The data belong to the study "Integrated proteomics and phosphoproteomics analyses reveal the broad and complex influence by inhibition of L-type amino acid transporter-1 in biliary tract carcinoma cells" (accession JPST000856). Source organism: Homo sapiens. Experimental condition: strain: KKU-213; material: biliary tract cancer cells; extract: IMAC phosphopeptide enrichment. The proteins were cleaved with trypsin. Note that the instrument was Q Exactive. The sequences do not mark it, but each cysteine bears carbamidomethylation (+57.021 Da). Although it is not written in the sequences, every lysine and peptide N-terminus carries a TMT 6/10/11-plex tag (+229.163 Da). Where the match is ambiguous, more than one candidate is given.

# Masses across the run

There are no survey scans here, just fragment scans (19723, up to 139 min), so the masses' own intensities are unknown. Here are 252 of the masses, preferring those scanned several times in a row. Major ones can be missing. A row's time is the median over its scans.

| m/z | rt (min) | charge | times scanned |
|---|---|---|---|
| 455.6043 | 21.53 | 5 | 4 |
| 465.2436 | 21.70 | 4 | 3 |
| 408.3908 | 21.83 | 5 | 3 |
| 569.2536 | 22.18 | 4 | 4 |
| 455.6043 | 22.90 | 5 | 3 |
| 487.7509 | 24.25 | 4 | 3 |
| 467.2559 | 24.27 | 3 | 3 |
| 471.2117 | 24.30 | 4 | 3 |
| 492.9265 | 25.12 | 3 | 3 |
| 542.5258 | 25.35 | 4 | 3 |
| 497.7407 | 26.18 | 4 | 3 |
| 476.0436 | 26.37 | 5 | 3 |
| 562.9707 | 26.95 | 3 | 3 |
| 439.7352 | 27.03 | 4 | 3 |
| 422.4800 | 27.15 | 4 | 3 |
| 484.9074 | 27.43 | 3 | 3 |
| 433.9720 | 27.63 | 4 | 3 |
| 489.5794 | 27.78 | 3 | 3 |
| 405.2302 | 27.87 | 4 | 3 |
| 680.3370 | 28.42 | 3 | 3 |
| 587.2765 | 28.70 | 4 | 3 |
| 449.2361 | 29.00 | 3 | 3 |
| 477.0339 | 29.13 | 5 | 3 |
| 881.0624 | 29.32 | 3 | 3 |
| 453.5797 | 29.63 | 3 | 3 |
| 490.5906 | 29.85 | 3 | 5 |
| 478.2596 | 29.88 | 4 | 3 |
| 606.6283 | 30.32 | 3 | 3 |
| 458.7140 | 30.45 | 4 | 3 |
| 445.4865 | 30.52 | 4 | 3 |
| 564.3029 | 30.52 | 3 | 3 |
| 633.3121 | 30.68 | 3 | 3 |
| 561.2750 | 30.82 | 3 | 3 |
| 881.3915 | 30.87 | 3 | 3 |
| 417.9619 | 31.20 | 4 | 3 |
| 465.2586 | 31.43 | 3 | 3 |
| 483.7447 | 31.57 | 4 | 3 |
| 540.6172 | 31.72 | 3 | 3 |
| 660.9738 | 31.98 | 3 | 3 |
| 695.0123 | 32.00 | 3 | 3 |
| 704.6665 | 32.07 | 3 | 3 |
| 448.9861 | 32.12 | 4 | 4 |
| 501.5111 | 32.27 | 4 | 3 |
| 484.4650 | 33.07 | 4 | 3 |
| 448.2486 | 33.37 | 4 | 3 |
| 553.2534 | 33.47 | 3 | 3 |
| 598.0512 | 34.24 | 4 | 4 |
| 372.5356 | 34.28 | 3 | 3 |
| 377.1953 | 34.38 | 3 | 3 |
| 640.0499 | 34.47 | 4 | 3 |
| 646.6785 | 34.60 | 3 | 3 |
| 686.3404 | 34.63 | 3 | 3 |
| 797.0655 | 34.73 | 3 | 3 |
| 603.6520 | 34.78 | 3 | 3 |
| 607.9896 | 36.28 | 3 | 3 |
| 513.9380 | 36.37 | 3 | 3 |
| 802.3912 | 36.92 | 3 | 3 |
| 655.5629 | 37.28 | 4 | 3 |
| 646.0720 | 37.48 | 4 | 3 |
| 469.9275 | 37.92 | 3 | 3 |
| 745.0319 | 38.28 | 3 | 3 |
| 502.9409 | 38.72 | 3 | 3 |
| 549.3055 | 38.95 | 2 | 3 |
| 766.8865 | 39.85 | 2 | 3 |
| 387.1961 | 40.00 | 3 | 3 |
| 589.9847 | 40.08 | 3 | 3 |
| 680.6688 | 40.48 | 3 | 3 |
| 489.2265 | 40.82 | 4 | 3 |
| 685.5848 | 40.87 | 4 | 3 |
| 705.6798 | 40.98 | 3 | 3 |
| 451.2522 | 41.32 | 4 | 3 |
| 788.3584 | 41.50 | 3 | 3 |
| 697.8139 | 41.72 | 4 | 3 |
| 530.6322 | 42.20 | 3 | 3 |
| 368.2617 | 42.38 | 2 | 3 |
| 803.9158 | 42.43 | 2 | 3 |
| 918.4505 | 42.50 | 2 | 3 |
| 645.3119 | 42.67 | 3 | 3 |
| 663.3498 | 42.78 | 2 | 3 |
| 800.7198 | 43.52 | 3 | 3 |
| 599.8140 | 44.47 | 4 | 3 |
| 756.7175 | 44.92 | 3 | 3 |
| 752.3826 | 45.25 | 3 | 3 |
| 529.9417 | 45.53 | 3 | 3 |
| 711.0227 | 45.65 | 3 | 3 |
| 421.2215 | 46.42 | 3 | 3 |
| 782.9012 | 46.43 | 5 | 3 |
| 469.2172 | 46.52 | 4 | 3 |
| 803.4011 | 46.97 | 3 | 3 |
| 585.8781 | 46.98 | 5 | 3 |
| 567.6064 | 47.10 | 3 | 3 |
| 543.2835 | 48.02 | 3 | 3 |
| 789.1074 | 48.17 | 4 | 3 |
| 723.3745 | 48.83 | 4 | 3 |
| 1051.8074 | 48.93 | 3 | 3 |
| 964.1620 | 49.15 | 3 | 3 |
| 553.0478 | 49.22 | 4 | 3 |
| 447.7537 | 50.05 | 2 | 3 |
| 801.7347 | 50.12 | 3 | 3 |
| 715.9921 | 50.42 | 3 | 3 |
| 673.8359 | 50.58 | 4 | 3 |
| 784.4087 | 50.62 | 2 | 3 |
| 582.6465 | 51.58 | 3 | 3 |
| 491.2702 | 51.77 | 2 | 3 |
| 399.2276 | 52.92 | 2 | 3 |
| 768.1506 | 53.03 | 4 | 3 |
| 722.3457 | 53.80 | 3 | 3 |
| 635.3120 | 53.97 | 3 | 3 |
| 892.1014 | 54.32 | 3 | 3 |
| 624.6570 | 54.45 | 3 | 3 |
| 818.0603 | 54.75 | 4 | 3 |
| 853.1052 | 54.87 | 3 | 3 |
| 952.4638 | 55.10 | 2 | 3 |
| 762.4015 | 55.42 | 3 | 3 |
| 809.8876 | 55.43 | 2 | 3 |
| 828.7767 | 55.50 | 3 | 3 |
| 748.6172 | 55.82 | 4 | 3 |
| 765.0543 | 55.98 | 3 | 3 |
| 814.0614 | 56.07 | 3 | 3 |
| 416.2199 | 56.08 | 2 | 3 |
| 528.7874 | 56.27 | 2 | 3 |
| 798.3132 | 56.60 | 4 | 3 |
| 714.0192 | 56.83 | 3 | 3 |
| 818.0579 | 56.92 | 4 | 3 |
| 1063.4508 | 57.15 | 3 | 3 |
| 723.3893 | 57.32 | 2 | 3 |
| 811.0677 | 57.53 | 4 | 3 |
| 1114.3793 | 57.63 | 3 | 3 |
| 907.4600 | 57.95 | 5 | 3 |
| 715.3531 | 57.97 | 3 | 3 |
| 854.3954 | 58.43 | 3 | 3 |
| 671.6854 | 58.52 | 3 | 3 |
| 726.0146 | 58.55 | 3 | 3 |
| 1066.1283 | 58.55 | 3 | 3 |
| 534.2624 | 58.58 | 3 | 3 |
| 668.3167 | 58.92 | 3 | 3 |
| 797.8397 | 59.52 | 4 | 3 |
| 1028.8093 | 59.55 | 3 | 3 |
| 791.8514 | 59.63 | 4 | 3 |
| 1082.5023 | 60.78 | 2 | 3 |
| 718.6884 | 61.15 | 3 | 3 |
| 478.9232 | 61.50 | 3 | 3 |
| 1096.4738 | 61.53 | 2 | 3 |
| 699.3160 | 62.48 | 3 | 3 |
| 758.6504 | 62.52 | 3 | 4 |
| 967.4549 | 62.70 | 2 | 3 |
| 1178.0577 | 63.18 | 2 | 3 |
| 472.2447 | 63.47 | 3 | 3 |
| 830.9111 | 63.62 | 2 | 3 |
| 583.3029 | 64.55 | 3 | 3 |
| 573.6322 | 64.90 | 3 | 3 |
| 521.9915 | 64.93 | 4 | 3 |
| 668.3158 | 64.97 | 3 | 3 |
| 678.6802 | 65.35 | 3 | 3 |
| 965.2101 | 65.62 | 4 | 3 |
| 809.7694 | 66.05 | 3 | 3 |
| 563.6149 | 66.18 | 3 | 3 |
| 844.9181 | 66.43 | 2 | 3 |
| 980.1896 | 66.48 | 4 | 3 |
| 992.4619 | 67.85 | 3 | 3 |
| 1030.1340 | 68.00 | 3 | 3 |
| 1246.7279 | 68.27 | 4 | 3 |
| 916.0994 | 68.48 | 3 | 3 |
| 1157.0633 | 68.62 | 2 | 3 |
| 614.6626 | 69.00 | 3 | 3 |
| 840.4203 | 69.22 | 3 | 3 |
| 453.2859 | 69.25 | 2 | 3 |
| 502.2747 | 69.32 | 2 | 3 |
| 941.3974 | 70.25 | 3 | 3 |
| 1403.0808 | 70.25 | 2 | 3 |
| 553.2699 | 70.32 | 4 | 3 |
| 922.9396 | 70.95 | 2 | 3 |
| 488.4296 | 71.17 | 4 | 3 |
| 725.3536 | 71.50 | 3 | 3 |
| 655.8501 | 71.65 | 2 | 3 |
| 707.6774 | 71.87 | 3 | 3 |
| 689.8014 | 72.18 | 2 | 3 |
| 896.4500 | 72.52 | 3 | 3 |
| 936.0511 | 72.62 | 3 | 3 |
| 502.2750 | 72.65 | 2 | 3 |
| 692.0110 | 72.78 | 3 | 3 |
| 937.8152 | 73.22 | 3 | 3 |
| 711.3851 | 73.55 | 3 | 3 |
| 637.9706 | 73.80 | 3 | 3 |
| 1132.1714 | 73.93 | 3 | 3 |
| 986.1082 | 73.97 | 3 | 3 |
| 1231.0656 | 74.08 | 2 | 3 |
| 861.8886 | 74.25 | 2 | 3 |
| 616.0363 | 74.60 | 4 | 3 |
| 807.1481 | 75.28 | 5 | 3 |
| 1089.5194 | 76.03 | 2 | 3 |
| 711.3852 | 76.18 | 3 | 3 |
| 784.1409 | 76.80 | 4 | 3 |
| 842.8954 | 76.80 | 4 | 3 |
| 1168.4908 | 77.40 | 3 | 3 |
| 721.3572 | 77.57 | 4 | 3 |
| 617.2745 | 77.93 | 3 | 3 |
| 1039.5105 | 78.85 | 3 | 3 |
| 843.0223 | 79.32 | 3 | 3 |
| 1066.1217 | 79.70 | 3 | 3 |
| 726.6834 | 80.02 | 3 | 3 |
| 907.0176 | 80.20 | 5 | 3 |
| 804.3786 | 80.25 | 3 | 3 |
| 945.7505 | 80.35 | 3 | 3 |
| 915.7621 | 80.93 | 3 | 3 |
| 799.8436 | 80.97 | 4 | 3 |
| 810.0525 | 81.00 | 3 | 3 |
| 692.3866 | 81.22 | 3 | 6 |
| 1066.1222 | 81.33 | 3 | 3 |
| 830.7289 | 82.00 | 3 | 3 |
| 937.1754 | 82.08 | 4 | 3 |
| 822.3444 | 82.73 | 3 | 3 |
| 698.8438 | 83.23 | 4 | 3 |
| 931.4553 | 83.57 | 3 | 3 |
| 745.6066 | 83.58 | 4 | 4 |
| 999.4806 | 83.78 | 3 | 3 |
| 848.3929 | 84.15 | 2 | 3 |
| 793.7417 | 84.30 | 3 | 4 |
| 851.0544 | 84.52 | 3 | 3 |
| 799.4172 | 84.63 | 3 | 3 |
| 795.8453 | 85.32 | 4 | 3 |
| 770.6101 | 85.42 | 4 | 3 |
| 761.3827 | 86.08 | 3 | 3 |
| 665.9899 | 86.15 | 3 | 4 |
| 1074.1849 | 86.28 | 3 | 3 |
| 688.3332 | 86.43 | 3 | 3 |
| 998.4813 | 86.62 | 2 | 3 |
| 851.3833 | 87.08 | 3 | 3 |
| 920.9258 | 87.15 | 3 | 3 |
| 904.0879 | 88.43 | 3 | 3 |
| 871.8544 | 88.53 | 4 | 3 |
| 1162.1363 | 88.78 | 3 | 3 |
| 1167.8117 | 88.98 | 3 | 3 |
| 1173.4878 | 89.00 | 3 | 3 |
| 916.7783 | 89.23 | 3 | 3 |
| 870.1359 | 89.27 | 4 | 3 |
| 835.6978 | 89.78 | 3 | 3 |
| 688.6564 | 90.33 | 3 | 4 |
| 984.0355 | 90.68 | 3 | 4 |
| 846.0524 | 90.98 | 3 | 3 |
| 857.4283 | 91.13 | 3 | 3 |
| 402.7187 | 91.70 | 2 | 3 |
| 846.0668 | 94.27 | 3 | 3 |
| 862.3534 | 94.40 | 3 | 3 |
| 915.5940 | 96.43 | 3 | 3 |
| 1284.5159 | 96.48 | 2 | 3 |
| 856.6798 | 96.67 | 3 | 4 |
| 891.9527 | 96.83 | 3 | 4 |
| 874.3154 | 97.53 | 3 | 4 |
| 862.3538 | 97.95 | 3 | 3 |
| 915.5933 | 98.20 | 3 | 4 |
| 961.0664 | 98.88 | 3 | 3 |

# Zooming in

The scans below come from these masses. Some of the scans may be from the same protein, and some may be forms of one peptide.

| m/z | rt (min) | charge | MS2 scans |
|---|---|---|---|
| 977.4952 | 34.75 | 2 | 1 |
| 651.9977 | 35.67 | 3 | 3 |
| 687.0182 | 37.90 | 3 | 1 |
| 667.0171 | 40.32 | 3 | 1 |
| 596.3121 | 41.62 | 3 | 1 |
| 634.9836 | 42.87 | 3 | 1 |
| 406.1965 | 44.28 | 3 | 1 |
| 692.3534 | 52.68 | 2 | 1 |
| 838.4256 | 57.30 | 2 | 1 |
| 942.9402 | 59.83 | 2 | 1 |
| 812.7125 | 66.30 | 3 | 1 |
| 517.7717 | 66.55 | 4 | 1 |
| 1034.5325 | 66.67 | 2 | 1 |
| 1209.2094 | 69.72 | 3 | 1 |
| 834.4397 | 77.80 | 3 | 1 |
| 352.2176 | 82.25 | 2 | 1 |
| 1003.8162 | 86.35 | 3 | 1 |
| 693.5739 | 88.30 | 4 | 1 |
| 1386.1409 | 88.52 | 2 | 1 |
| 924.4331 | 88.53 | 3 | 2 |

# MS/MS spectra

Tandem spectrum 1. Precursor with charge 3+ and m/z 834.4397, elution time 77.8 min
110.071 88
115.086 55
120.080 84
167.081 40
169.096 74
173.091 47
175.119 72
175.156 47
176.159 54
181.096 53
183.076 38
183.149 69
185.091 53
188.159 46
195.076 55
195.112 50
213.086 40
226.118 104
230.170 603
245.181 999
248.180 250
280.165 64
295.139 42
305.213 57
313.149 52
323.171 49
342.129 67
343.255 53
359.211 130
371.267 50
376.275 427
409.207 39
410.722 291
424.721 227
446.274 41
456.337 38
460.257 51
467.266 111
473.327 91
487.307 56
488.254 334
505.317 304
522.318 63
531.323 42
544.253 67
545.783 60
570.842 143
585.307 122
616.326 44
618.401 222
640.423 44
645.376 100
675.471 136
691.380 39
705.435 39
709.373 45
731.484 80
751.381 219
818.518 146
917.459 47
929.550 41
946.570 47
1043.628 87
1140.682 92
Fragment assignments: 376.275 y1+, 505.317 y2+, 618.401 y3+, 731.484 y4+, 818.518 y5+, 946.570 y6+, 1043.628 y7+, 522.318 y7++, 1140.682 y8+, 570.842 y8++, 359.211 b1+, 488.254 b2+, 585.307 b3+, 487.307 y2-H2O+, 929.550 y6-NH3+, 751.381 b5-H3PO4+, 460.257 a2+, 295.139 internal PQS-H2O, 313.149 internal PQS, 323.171 internal PPQ, 230.170 tag ion
Proposed peptide: EEPPS[+79.9663]PIEATPPQSLLEK with an M+1 precursor [99%]

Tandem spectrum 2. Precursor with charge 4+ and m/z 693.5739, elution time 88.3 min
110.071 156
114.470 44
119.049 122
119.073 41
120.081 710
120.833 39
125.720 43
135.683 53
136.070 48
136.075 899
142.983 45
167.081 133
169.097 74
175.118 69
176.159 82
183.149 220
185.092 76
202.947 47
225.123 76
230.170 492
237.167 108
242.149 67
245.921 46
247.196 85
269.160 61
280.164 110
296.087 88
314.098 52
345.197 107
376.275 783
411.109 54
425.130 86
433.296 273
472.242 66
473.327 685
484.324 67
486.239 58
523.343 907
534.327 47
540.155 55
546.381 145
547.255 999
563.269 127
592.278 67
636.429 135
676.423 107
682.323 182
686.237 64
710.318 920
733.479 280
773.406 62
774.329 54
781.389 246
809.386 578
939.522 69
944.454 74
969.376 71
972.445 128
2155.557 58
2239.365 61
Fragment assignments: 376.275 y1+, 523.343 y2+, 636.429 y3+, 733.479 y4+, 345.197 b1+, 547.255 b3+, 710.318 b4+, 809.386 b5+, 972.445 b6+, 682.323 a4+, 781.389 a5+, 944.454 a6+, 120.081 imm(F), 136.075 imm(Y), 230.170 tag ion
Proposed peptide: DSDYVYPS[+79.9663]LESDEDNPIFK [60%] / DSDYVYPSLES[+79.9663]DEDNPIFK [35%]
The fragments leave the site open.

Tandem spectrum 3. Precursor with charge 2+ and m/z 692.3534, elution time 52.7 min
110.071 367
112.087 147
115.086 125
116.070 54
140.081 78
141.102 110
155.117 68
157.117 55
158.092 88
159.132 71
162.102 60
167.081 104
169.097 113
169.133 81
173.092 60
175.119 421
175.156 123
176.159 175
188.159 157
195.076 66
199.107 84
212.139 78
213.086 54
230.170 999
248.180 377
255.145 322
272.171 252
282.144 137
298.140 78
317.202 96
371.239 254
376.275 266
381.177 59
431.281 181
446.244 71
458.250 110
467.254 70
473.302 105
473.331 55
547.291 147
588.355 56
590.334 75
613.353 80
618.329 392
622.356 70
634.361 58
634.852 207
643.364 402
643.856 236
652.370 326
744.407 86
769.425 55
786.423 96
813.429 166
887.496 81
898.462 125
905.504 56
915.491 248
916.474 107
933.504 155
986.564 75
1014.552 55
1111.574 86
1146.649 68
Fragment assignments: 175.119 y1+, 272.171 y2+, 371.239 y3+, 744.407 y6+, 317.202 b1+, 473.302 b2+, 158.092 y1-NH3+, 255.145 y2-NH3+, 813.429 y7-H3PO4+, 915.491 b6-H3PO4+, 458.250 b6-H3PO4++, 1014.552 b7-H3PO4+, 643.364 prec-H3PO4++, 112.087 imm(R-NH3), 230.170 tag ion
Proposed peptide: SRS[+79.9663]MLEVPR [99%]

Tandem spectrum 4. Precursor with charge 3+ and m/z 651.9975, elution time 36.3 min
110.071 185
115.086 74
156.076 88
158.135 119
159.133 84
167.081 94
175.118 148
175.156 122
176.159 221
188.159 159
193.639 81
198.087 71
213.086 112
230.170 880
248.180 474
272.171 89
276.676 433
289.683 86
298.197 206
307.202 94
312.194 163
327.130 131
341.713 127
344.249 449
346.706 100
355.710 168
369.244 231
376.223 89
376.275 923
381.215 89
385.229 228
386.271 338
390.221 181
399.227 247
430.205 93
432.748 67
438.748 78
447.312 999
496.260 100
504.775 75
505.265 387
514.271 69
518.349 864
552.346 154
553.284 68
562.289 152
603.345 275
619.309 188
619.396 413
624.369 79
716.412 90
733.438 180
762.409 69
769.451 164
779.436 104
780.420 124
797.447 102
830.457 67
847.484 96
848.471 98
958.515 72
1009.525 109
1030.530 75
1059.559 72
Fragment assignments: 376.275 y1+, 447.312 y2+, 518.349 y3+, 619.396 y4+, 733.438 y5+, 847.484 y6+, 1059.559 y8+, 386.271 b1+, 193.639 b1++, 716.412 y5-NH3+, 830.457 y6-NH3+, 552.346 b3-H2O+, 276.676 b3-H2O++, 624.369 b4-NH3+, 312.194 b4-H2O++, 355.710 b5-H3PO4++, 797.447 b6-H3PO4+, 399.227 b6-H3PO4++, 1009.525 b8-H3PO4+, 505.265 b8-H3PO4++, 562.289 b9-H3PO4++, 619.309 b10-H3PO4++, 213.086 internal PN[+0.9840], 327.130 internal PN[+0.9840]N, 230.170 tag ion
Proposed peptide: RPSAS[+79.9663]SPN[+0.9840]NNTAAK [90%]

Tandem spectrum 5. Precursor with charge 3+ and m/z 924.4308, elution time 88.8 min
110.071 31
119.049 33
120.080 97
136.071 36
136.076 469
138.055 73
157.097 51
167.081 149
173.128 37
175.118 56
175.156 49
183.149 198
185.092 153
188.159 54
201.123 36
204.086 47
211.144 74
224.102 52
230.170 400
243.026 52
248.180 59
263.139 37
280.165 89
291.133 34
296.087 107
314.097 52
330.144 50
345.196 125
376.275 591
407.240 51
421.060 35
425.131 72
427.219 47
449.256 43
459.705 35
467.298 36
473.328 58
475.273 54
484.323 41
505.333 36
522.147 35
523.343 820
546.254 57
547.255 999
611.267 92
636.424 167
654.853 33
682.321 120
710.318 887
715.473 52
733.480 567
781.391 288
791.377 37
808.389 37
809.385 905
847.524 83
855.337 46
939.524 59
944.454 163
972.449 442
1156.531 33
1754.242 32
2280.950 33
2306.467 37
Fragment assignments: 376.275 y1+, 523.343 y2+, 636.424 y3+, 733.480 y4+, 847.524 y5+, 345.196 b1+, 547.255 b3+, 710.318 b4+, 809.385 b5+, 972.449 b6+, 1156.531 b8+, 505.333 y2-H2O+, 715.473 y4-H2O+, 791.377 b5-H2O+, 682.321 a4+, 781.391 a5+, 944.454 a6+, 157.097 internal PS-CO, 167.081 internal PS-H2O, 173.128 internal SL-CO, 183.149 internal PI-CO, 185.092 internal PS, 201.123 internal SL, 211.144 internal PI, 263.139 internal YV, 427.219 internal PSLE, 120.080 imm(F), 136.076 imm(Y), 230.170 tag ion
Proposed peptide: DSDYVYPSLES[+79.9663]DEDNPIFK [90%] / DSDYVYPS[+79.9663]LESDEDNPIFK [5%]
The fragments leave the site open.

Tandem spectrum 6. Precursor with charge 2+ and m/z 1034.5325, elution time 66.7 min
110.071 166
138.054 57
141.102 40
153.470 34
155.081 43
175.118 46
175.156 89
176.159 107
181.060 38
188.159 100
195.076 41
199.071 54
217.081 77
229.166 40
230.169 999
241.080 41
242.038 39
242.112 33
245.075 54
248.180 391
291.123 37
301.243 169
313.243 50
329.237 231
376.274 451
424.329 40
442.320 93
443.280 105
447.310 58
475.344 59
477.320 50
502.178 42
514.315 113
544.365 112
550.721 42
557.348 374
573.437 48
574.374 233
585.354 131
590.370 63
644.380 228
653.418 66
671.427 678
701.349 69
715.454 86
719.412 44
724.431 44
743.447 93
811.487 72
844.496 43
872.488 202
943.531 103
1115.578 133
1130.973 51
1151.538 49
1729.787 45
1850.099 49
Fragment assignments: 376.274 y1+, 477.320 y2+, 574.374 y3+, 671.427 y4+, 329.237 b1+, 442.320 b2+, 557.348 b3+, 644.380 b4+, 743.447 b5+, 872.488 b6+, 943.531 b7+, 1115.578 b9+, 653.418 y4-H2O+, 301.243 a1+, 715.454 a5+, 844.496 a6+, 199.071 internal DT-H2O, 217.081 internal DT, 230.169 tag ion
Proposed peptide: VLDSVEAGDTT[+79.9663]PPTK [80%] / VLDSVEAGDT[+79.9663]TPPTK [15%]
The fragments leave the site open.

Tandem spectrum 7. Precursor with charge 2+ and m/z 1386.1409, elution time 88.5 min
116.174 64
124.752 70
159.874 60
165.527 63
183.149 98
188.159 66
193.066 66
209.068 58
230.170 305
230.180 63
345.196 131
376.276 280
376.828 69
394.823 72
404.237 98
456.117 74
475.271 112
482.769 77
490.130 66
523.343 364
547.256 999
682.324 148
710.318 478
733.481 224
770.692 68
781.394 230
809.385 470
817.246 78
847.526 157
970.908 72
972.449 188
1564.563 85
The same neutral mass as scan 5, in a different charge state and at about the same time. Shared peaks include that scan's b3+, b4+, b5+, b6+, y1+, y2+, y4+ and y5+.
Fragment assignments: 376.276 y1+, 523.343 y2+, 733.481 y4+, 847.526 y5+, 345.196 b1+, 547.256 b3+, 710.318 b4+, 809.385 b5+, 972.449 b6+, 404.237 a2+, 682.324 a4+, 781.394 a5+, 230.170 tag ion
Proposed peptide: DSDYVYPSLES[+79.9663]DEDNPIFK [55%] / DSDYVYPS[+79.9663]LESDEDNPIFK [45%]
The fragments leave the site open.

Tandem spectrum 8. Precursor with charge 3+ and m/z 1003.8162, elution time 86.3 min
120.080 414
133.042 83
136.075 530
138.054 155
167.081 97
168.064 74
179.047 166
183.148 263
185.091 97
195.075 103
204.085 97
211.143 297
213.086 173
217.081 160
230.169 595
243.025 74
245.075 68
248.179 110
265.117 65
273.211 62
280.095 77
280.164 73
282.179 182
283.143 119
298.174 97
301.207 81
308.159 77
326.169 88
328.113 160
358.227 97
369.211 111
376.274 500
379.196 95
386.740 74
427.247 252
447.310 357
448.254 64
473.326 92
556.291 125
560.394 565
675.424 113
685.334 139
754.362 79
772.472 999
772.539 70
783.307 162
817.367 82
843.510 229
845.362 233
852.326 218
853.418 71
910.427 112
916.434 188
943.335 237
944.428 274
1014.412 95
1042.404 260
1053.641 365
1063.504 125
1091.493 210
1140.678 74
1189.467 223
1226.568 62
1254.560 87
Fragment assignments: 376.274 y1+, 447.310 y2+, 560.394 y3+, 675.424 y4+, 772.472 y5+, 386.740 y5++, 843.510 y6+, 1053.641 y8+, 1140.678 y9+, 301.207 b1+, 358.227 b2+, 783.307 b5+, 943.335 b6+, 1042.404 b7+, 1189.467 b8+, 427.247 b3-H3PO4+, 556.291 b4-H3PO4+, 685.334 b5-H3PO4+, 845.362 b6-H3PO4+, 944.428 b7-H3PO4+, 1091.493 b8-H3PO4+, 1254.560 b9-H3PO4+, 273.211 a1+, 1014.412 a7+, 167.081 internal SP-H2O, 183.148 internal PL-CO, 185.091 internal SP, 211.143 internal PL, 213.086 internal PD, 217.081 internal TD, 245.075 internal DE, 265.117 internal YT, 280.164 internal SPL-H2O, 282.179 internal PLA, 298.174 internal SPL, 326.169 internal PDL, 369.211 internal ASPL, 120.080 imm(F), 133.042 imm(C(cam)), 136.075 imm(Y), 230.169 tag ion
Proposed peptide: AGS[+79.9663]EECVFYTDETASPLAPDLAK [99%]

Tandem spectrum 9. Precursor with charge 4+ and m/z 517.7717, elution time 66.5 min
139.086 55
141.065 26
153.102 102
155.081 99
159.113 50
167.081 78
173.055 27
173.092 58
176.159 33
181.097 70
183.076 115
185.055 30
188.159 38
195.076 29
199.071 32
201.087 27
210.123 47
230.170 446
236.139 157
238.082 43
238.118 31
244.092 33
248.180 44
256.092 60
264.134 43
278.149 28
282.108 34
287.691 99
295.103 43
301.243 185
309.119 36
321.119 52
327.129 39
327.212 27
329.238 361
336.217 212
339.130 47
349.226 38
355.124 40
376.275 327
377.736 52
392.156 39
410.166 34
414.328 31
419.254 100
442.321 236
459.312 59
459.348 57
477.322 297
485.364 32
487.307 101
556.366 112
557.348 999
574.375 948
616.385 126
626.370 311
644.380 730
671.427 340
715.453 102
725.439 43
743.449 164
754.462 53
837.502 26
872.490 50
Fragment assignments: 376.275 y1+, 477.322 y2+, 574.375 y3+, 287.691 y3++, 671.427 y4+, 336.217 y4++, 329.238 b1+, 442.321 b2+, 557.348 b3+, 644.380 b4+, 743.449 b5+, 872.490 b6+, 459.312 y2-H2O+, 556.366 y3-H2O+, 327.212 y4-H2O++, 754.462 y5-H3PO4+, 377.736 y5-H3PO4++, 626.370 b4-H2O+, 725.439 b5-H2O+, 301.243 a1+, 414.328 a2+, 616.385 a4+, 715.453 a5+, 173.055 internal GD, 173.092 internal EA-CO, 183.076 internal EA-H2O, 201.087 internal EA, 244.092 internal AGD, 230.170 tag ion
Proposed peptide: VLDSVEAGDTT[+79.9663]PPTK [98%]

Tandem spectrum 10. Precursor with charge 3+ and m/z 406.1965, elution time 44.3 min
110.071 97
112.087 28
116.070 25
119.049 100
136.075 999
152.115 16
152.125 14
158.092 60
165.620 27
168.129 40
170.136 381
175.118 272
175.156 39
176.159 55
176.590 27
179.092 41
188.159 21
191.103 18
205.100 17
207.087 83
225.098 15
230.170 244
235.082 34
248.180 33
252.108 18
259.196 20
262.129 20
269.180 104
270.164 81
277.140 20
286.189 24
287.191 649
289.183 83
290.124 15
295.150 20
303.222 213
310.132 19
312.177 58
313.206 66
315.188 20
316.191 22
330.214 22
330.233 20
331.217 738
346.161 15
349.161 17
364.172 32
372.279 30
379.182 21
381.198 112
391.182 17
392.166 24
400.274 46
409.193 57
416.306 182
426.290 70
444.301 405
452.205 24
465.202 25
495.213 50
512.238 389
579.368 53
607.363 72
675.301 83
Fragment assignments: 175.118 y1+, 312.177 y2+, 331.217 b1+, 444.301 b2+, 607.363 b3+, 158.092 y1-NH3+, 295.150 y2-NH3+, 381.198 y3-H3PO4+, 191.103 y3-H3PO4++, 512.238 y4-H3PO4+, 675.301 y5-H3PO4+, 426.290 b2-H2O+, 303.222 a1+, 416.306 a2+, 579.368 a3+, 110.071 imm(H), 112.087 imm(R-NH3), 136.075 imm(Y), 230.170 tag ion
Proposed peptide: TLYMS[+79.9663]HR [95%]

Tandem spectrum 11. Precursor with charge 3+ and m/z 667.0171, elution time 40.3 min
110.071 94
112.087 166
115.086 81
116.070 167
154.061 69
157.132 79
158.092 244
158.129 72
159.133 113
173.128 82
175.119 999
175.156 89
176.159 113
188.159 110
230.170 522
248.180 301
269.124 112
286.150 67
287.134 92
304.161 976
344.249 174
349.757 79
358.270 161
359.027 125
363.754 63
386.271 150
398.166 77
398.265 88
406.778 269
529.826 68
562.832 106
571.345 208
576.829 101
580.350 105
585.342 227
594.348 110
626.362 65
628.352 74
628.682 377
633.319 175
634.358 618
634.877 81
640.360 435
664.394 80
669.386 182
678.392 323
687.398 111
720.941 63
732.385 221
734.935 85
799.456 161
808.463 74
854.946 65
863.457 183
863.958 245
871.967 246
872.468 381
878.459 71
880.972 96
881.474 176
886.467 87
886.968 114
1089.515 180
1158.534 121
Fragment assignments: 175.119 y1+, 304.161 y2+, 633.319 y5+, 732.385 y6+, 1089.515 y10+, 386.271 b1+, 158.092 y1-NH3+, 286.150 y2-H2O+, 287.134 y2-NH3+, 1158.534 y11-H3PO4+, 363.754 b2-NH3++, 406.778 b3-H3PO4++, 585.342 b7-H3PO4++, 634.877 b8-H3PO4++, 678.392 b9-H3PO4++, 734.935 b10-H3PO4++, 799.456 b11-H3PO4++, 634.358 prec-H3PO4+++, 112.087 imm(R-NH3), 230.170 tag ion
Proposed peptide: RKS[+79.9663]GGNEVSIEER [99%]

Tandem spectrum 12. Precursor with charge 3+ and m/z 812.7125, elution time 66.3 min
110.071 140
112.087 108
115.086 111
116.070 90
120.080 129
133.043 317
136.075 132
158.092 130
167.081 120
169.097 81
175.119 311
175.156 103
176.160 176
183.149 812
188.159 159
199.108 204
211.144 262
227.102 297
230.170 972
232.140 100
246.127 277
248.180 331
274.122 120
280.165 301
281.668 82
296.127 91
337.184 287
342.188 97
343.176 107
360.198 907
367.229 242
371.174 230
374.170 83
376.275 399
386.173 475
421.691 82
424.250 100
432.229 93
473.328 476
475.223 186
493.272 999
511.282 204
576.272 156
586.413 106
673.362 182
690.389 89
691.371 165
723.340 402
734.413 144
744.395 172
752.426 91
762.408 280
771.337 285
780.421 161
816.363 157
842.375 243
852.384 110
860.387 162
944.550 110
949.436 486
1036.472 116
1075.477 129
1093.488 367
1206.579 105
Fragment assignments: 175.119 y1+, 232.140 y2+, 360.198 y3+, 475.223 y4+, 576.272 y5+, 723.340 y6+, 852.384 y7+, 949.436 y8+, 1036.472 y9+, 1093.488 y10+, 1206.579 y11+, 367.229 b1+, 424.250 b2+, 296.127 b3++, 860.387 b6+, 158.092 y1-NH3+, 342.188 y3-H2O+, 343.176 y3-NH3+, 1075.477 y10-H2O+, 493.272 b3-H3PO4+, 691.371 b5-H3PO4+, 771.337 b5-H2O+, 386.173 b5-H2O++, 762.408 b6-H3PO4+, 842.375 b6-H2O+, 421.691 b6-H2O++, 169.097 internal AP, 183.149 internal PI-CO, 199.108 internal PT, 211.144 internal PI, 227.102 internal PE, 246.127 internal IC-CO, 274.122 internal IC, 371.174 internal PIC, 374.170 internal PEF, 110.071 imm(H), 112.087 imm(R-NH3), 120.080 imm(F), 133.043 imm(C(cam)), 230.170 tag ion
Proposed peptide: HGS[+79.9663]PTAPICLGSPEFTDQGR [90%] / HGSPT[+79.9663]APICLGSPEFTDQGR [5%]
The fragments leave the site open.

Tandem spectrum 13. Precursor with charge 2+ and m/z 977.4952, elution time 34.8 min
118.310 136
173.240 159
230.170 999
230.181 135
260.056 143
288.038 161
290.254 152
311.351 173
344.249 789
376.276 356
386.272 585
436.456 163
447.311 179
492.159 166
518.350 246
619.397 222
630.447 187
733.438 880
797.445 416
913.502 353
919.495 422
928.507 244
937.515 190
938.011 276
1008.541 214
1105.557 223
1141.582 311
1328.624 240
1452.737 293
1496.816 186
Fragment assignments: 376.276 y1+, 447.311 y2+, 518.350 y3+, 619.397 y4+, 733.438 y5+, 386.272 b1+, 797.445 b6-H3PO4+, 1008.541 b8-H3PO4+, 230.170 tag ion
Proposed peptide: RPSASS[+79.9663]PNNNTAAK with an M+1 precursor [45%] / RPS[+79.9663]ASSPNN[+0.9840]NTAAK [30%] / RPSAS[+79.9663]SPNNNTAAK with an M+1 precursor [10%] / RPS[+79.9663]ASSPNNNTAAK with an M+1 precursor [10%]

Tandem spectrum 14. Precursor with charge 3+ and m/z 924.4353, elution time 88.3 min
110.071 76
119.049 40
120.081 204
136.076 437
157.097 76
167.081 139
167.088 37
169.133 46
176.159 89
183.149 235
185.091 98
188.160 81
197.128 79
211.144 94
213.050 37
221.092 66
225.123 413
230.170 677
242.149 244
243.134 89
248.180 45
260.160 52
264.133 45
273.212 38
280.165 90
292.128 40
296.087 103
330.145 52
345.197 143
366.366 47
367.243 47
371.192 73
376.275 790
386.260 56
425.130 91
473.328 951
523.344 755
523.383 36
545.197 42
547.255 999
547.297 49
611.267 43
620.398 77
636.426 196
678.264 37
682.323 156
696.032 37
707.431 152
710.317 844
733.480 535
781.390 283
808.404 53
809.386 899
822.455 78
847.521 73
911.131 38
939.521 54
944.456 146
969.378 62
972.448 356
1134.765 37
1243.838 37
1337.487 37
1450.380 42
Same precursor as scan 5. A modification may sit on another residue here, which would move the fragments between the two sites. The peaks in common include that scan's b4+, b5+, b6+, y1+, y2+, y3+, y4+ and y5+.
Fragment assignments: 376.275 y1+, 523.344 y2+, 636.426 y3+, 733.480 y4+, 367.243 y4++, 847.521 y5+, 345.197 b1+, 547.255 b3+, 710.317 b4+, 809.386 b5+, 972.448 b6+, 682.323 a4+, 781.390 a5+, 944.456 a6+, 183.149 internal PI-CO, 211.144 internal PI, 225.123 internal LE-H2O, 243.134 internal LE, 120.081 imm(F), 136.076 imm(Y), 230.170 tag ion
Proposed peptide: DSDYVYPS[+79.9663]LESDEDNPIFK [55%] / DSDYVYPSLES[+79.9663]DEDNPIFK [30%]
The fragments leave the site open.

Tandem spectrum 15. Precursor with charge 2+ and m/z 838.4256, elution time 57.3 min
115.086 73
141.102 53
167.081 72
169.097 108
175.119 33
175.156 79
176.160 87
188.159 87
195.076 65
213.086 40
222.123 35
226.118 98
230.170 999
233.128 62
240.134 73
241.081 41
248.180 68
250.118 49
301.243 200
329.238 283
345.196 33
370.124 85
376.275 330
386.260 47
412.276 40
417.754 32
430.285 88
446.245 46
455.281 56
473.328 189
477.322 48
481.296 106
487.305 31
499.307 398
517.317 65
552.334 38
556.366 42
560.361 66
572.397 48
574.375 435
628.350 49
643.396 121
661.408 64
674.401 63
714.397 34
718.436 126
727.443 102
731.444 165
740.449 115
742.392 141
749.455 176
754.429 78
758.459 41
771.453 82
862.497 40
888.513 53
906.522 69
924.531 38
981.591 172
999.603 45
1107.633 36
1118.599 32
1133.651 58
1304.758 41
Fragment assignments: 376.275 y1+, 477.322 y2+, 574.375 y3+, 329.238 b1+, 430.285 b2+, 556.366 y3-H2O+, 643.396 y4-H3PO4+, 771.453 y5-H3PO4+, 981.591 y7-H3PO4+, 412.276 b2-H2O+, 499.307 b3-H3PO4+, 301.243 a1+, 230.170 tag ion
Proposed peptide: VTS[+79.9663]PLQS[+79.9663]PTK [98%]

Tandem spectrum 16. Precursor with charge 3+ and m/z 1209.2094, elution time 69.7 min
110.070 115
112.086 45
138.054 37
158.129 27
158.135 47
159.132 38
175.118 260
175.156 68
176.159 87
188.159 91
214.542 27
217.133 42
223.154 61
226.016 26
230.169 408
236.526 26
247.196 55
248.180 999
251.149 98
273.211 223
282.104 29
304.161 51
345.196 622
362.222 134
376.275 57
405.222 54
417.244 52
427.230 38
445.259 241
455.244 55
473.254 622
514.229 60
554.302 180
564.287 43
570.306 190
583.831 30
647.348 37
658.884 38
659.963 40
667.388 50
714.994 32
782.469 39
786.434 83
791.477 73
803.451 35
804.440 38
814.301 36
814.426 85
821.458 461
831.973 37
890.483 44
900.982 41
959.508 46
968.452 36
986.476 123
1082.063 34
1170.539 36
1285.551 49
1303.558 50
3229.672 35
Fragment assignments: no ion series assigned
Proposed peptide: unassigned

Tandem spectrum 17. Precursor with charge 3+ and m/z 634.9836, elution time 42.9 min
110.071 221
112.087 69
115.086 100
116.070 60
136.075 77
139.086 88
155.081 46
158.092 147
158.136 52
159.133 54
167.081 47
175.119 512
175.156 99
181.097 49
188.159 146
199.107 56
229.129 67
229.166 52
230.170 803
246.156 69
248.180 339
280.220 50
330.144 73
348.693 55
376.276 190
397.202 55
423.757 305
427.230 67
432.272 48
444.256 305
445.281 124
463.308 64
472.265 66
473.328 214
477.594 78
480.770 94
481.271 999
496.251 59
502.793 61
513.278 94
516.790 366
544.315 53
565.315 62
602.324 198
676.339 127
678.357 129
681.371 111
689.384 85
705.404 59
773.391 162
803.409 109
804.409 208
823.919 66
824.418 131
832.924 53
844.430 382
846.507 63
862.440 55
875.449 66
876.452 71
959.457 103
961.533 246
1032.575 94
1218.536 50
Fragment assignments: 175.119 y1+, 246.156 y2+, 444.256 y4+, 846.507 b4+, 423.757 b4++, 961.533 b5+, 481.271 b5++, 1032.575 b6+, 516.790 b6++, 565.315 b7++, 158.092 y1-NH3+, 229.129 y2-NH3+, 427.230 y4-NH3+, 513.278 y5-H3PO4+, 676.339 y6-H3PO4+, 773.391 y7-H3PO4+, 844.430 y8-H3PO4+, 959.457 y9-H3PO4+, 1218.536 y12-H3PO4+, 472.265 b5-H2O++, 602.324 prec-H3PO4+++, 181.097 internal PT-H2O, 199.107 internal PT, 112.087 imm(R-NH3), 136.075 imm(Y), 230.170 tag ion
Proposed peptide: KGSDDAPYS[+79.9663]PTAR [99%]

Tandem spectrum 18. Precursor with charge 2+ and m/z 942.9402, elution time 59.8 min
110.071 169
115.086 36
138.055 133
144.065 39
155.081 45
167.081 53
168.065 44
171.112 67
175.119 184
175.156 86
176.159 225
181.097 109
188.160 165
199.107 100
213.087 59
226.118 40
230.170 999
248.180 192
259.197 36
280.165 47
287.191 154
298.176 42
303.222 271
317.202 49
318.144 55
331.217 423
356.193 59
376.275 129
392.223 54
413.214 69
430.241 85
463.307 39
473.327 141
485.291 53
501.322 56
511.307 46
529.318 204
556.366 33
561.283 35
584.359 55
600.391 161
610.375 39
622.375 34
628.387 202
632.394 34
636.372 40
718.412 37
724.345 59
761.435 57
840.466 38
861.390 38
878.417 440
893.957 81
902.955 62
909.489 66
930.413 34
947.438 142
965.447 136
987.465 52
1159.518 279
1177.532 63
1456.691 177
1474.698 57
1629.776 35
Fragment assignments: 175.119 y1+, 430.241 y4+, 561.283 y5+, 724.345 y6+, 878.417 y8+, 331.217 b1+, 529.318 b3+, 628.387 b4+, 840.466 b6+, 356.193 y3-NH3+, 413.214 y4-NH3+, 861.390 y8-NH3+, 947.438 y9-H3PO4+, 1159.518 y11-H3PO4+, 1456.691 y14-H3PO4+, 511.307 b3-H2O+, 610.375 b4-H2O+, 909.489 b7-H3PO4+, 303.222 a1+, 501.322 a3+, 600.391 a4+, 893.957 prec-H3PO4++, 155.081 internal PG, 171.112 internal PT-CO, 181.097 internal PT-H2O, 199.107 internal PT, 213.087 internal PD, 280.165 internal PTV-H2O, 298.176 internal PTV, 318.144 internal PGY, 230.170 tag ion
Proposed peptide: TPTVPDS[+79.9663]PGYMGPTR [99%]

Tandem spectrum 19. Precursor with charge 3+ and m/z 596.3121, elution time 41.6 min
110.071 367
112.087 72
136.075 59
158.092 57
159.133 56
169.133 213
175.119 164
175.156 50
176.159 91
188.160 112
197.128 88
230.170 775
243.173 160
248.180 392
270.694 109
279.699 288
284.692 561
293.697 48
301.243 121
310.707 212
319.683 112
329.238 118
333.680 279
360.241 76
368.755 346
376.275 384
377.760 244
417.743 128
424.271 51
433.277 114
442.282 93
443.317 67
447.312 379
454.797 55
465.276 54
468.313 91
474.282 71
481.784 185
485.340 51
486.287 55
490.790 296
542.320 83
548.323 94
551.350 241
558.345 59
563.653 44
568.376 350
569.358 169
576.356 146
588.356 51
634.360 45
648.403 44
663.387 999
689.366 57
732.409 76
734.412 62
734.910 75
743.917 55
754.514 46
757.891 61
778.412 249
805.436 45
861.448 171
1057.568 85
Fragment assignments: 376.275 y1+, 447.312 y2+, 576.356 y3+, 663.387 y4+, 778.412 y5+, 329.238 b1+, 485.340 b2+, 243.173 b2++, 333.680 b3++, 558.345 y3-H2O+, 861.448 y6-CH4SO+, 1057.568 y8-CH4SO+, 468.313 b2-NH3+, 568.376 b3-H3PO4+, 284.692 b3-H3PO4++, 301.243 a1+, 563.653 prec-H3PO4+++, 112.087 imm(R-NH3), 230.170 tag ion
Proposed peptide: VRT[+79.9663]PVM[+15.9949]N[+0.9840]SEAK [85%]

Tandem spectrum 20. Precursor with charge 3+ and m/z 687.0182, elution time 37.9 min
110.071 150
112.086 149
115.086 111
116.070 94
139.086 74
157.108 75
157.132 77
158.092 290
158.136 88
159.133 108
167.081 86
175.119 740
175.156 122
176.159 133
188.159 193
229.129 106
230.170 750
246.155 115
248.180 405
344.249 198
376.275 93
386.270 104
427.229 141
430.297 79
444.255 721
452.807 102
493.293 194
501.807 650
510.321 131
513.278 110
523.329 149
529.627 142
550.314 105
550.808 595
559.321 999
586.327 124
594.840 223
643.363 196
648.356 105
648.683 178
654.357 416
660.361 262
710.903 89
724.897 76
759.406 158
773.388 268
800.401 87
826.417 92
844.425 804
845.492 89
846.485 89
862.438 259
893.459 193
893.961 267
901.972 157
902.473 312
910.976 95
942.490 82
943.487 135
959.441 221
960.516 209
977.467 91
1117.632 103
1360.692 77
Relative to scan 17, this peptide measures about 156.10 Da heavier. Recurring here: that scan's y1+, y2+ and y4+. Shifted by that mass, divided by the ion's charge: that scan's b4++ to 501.807 (b5++ here), b5+ to 1117.632 (b6+ here), b5++ to 559.321 (b6++ here), b6++ to 594.840 (b7++ here), b7++ to 643.363 (b8++ here).
Fragment assignments: 175.119 y1+, 246.155 y2+, 444.255 y4+, 386.270 b1+, 501.807 b5++, 1117.632 b6+, 559.321 b6++, 594.840 b7++, 643.363 b8++, 724.897 b9++, 157.108 y1-H2O+, 158.092 y1-NH3+, 229.129 y2-NH3+, 427.229 y4-NH3+, 513.278 y5-H3PO4+, 773.388 y7-H3PO4+, 844.425 y8-H3PO4+, 493.293 b5-NH3++, 550.314 b6-H2O++, 550.808 b6-NH3++, 586.327 b7-NH3++, 759.406 b10-H3PO4++, 654.357 prec-H3PO4+++, 112.086 imm(R-NH3), 230.170 tag ion
Proposed peptide: RKGSDDAPYS[+79.9663]PTAR [99%]

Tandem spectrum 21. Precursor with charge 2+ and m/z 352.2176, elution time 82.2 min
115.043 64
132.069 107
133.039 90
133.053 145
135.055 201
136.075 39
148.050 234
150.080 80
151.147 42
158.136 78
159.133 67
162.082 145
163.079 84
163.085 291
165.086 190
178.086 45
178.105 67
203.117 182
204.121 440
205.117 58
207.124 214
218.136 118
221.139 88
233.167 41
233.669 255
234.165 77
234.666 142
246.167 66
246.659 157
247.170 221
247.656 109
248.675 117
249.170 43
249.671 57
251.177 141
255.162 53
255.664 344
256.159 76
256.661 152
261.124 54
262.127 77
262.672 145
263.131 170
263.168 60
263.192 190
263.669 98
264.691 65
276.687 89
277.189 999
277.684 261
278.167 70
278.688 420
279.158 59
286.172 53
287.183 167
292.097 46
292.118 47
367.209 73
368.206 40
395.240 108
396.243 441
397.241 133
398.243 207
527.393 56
Fragment assignments: no ion series assigned
Proposed peptide: no reliable match

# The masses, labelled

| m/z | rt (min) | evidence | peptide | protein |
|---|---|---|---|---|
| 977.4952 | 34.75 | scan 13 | RPSASS[+79.9663]PNNNTAAK with an M+1 precursor (modification uncertain) | PHF2 |
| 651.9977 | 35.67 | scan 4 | RPSAS[+79.9663]SPN[+0.9840]NNTAAK | PHF2 |
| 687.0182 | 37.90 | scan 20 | RKGSDDAPYS[+79.9663]PTAR | PHF2 |
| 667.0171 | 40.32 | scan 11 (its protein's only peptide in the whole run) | RKS[+79.9663]GGNEVSIEER | WDR43 (rests on one peptide) |
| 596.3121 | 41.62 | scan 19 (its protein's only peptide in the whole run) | VRT[+79.9663]PVM[+15.9949]N[+0.9840]SEAK | WDR43 (rests on one peptide) |
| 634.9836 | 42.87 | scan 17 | KGSDDAPYS[+79.9663]PTAR | PHF2 |
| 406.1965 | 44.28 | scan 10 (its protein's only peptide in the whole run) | TLYMS[+79.9663]HR | ESYT1 (rests on one peptide) |
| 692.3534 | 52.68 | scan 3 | SRS[+79.9663]MLEVPR | PLEKHA7 |
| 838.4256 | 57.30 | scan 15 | VTS[+79.9663]PLQS[+79.9663]PTK | PLEKHA7 |
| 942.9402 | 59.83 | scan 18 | TPTVPDS[+79.9663]PGYMGPTR | MTSS2 |
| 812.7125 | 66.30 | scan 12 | HGS[+79.9663]PTAPICLGSPEFTDQGR (site uncertain) | PLEKHA7 |
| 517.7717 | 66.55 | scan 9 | VLDSVEAGDTT[+79.9663]PPTK | PHACTR4 |
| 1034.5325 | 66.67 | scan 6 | VLDSVEAGDTT[+79.9663]PPTK (site uncertain) | PHACTR4 |
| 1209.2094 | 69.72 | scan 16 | unknown | - |
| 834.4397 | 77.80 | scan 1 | EEPPS[+79.9663]PIEATPPQSLLEK with an M+1 precursor | PHF2 |
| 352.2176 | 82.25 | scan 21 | unknown | - |
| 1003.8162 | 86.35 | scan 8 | AGS[+79.9663]EECVFYTDETASPLAPDLAK | MTSS2 |
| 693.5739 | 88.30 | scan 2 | DSDYVYPS[+79.9663]LESDEDNPIFK (site uncertain) | PHF2 |
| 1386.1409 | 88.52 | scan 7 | DSDYVYPSLES[+79.9663]DEDNPIFK (site uncertain) | PHF2 |
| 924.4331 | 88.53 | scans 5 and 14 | DSDYVYPSLES[+79.9663]DEDNPIFK (site uncertain) | PHF2 |

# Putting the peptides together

- Scans 1, 2, 4, 5, 7, 13, 14, 17 and 20: 5 peptides of Lysine-specific demethylase PHF2 (PHF2, O75151). These scans cover residues 470-487, 872-890, 896-909 and 1054-1067 of its 1096 residues.
- Scans 3, 12 and 15: 3 peptides of Pleckstrin homology domain-containing family A member 7 (PLEKHA7, Q6IQ23). These scans cover residues 534-562 and 901-910 of its 1121 residues.
- Scans 8 and 18: 2 peptides of Protein MTSS 2 (MTSS2, Q765P7). These scans cover residues 595-632 of its 747 residues.
- Scans 11 and 19: 2 peptides of WD repeat-containing protein 43 (WDR43, Q15061). These scans cover residues 392-402 and 429-441 of its 677 residues.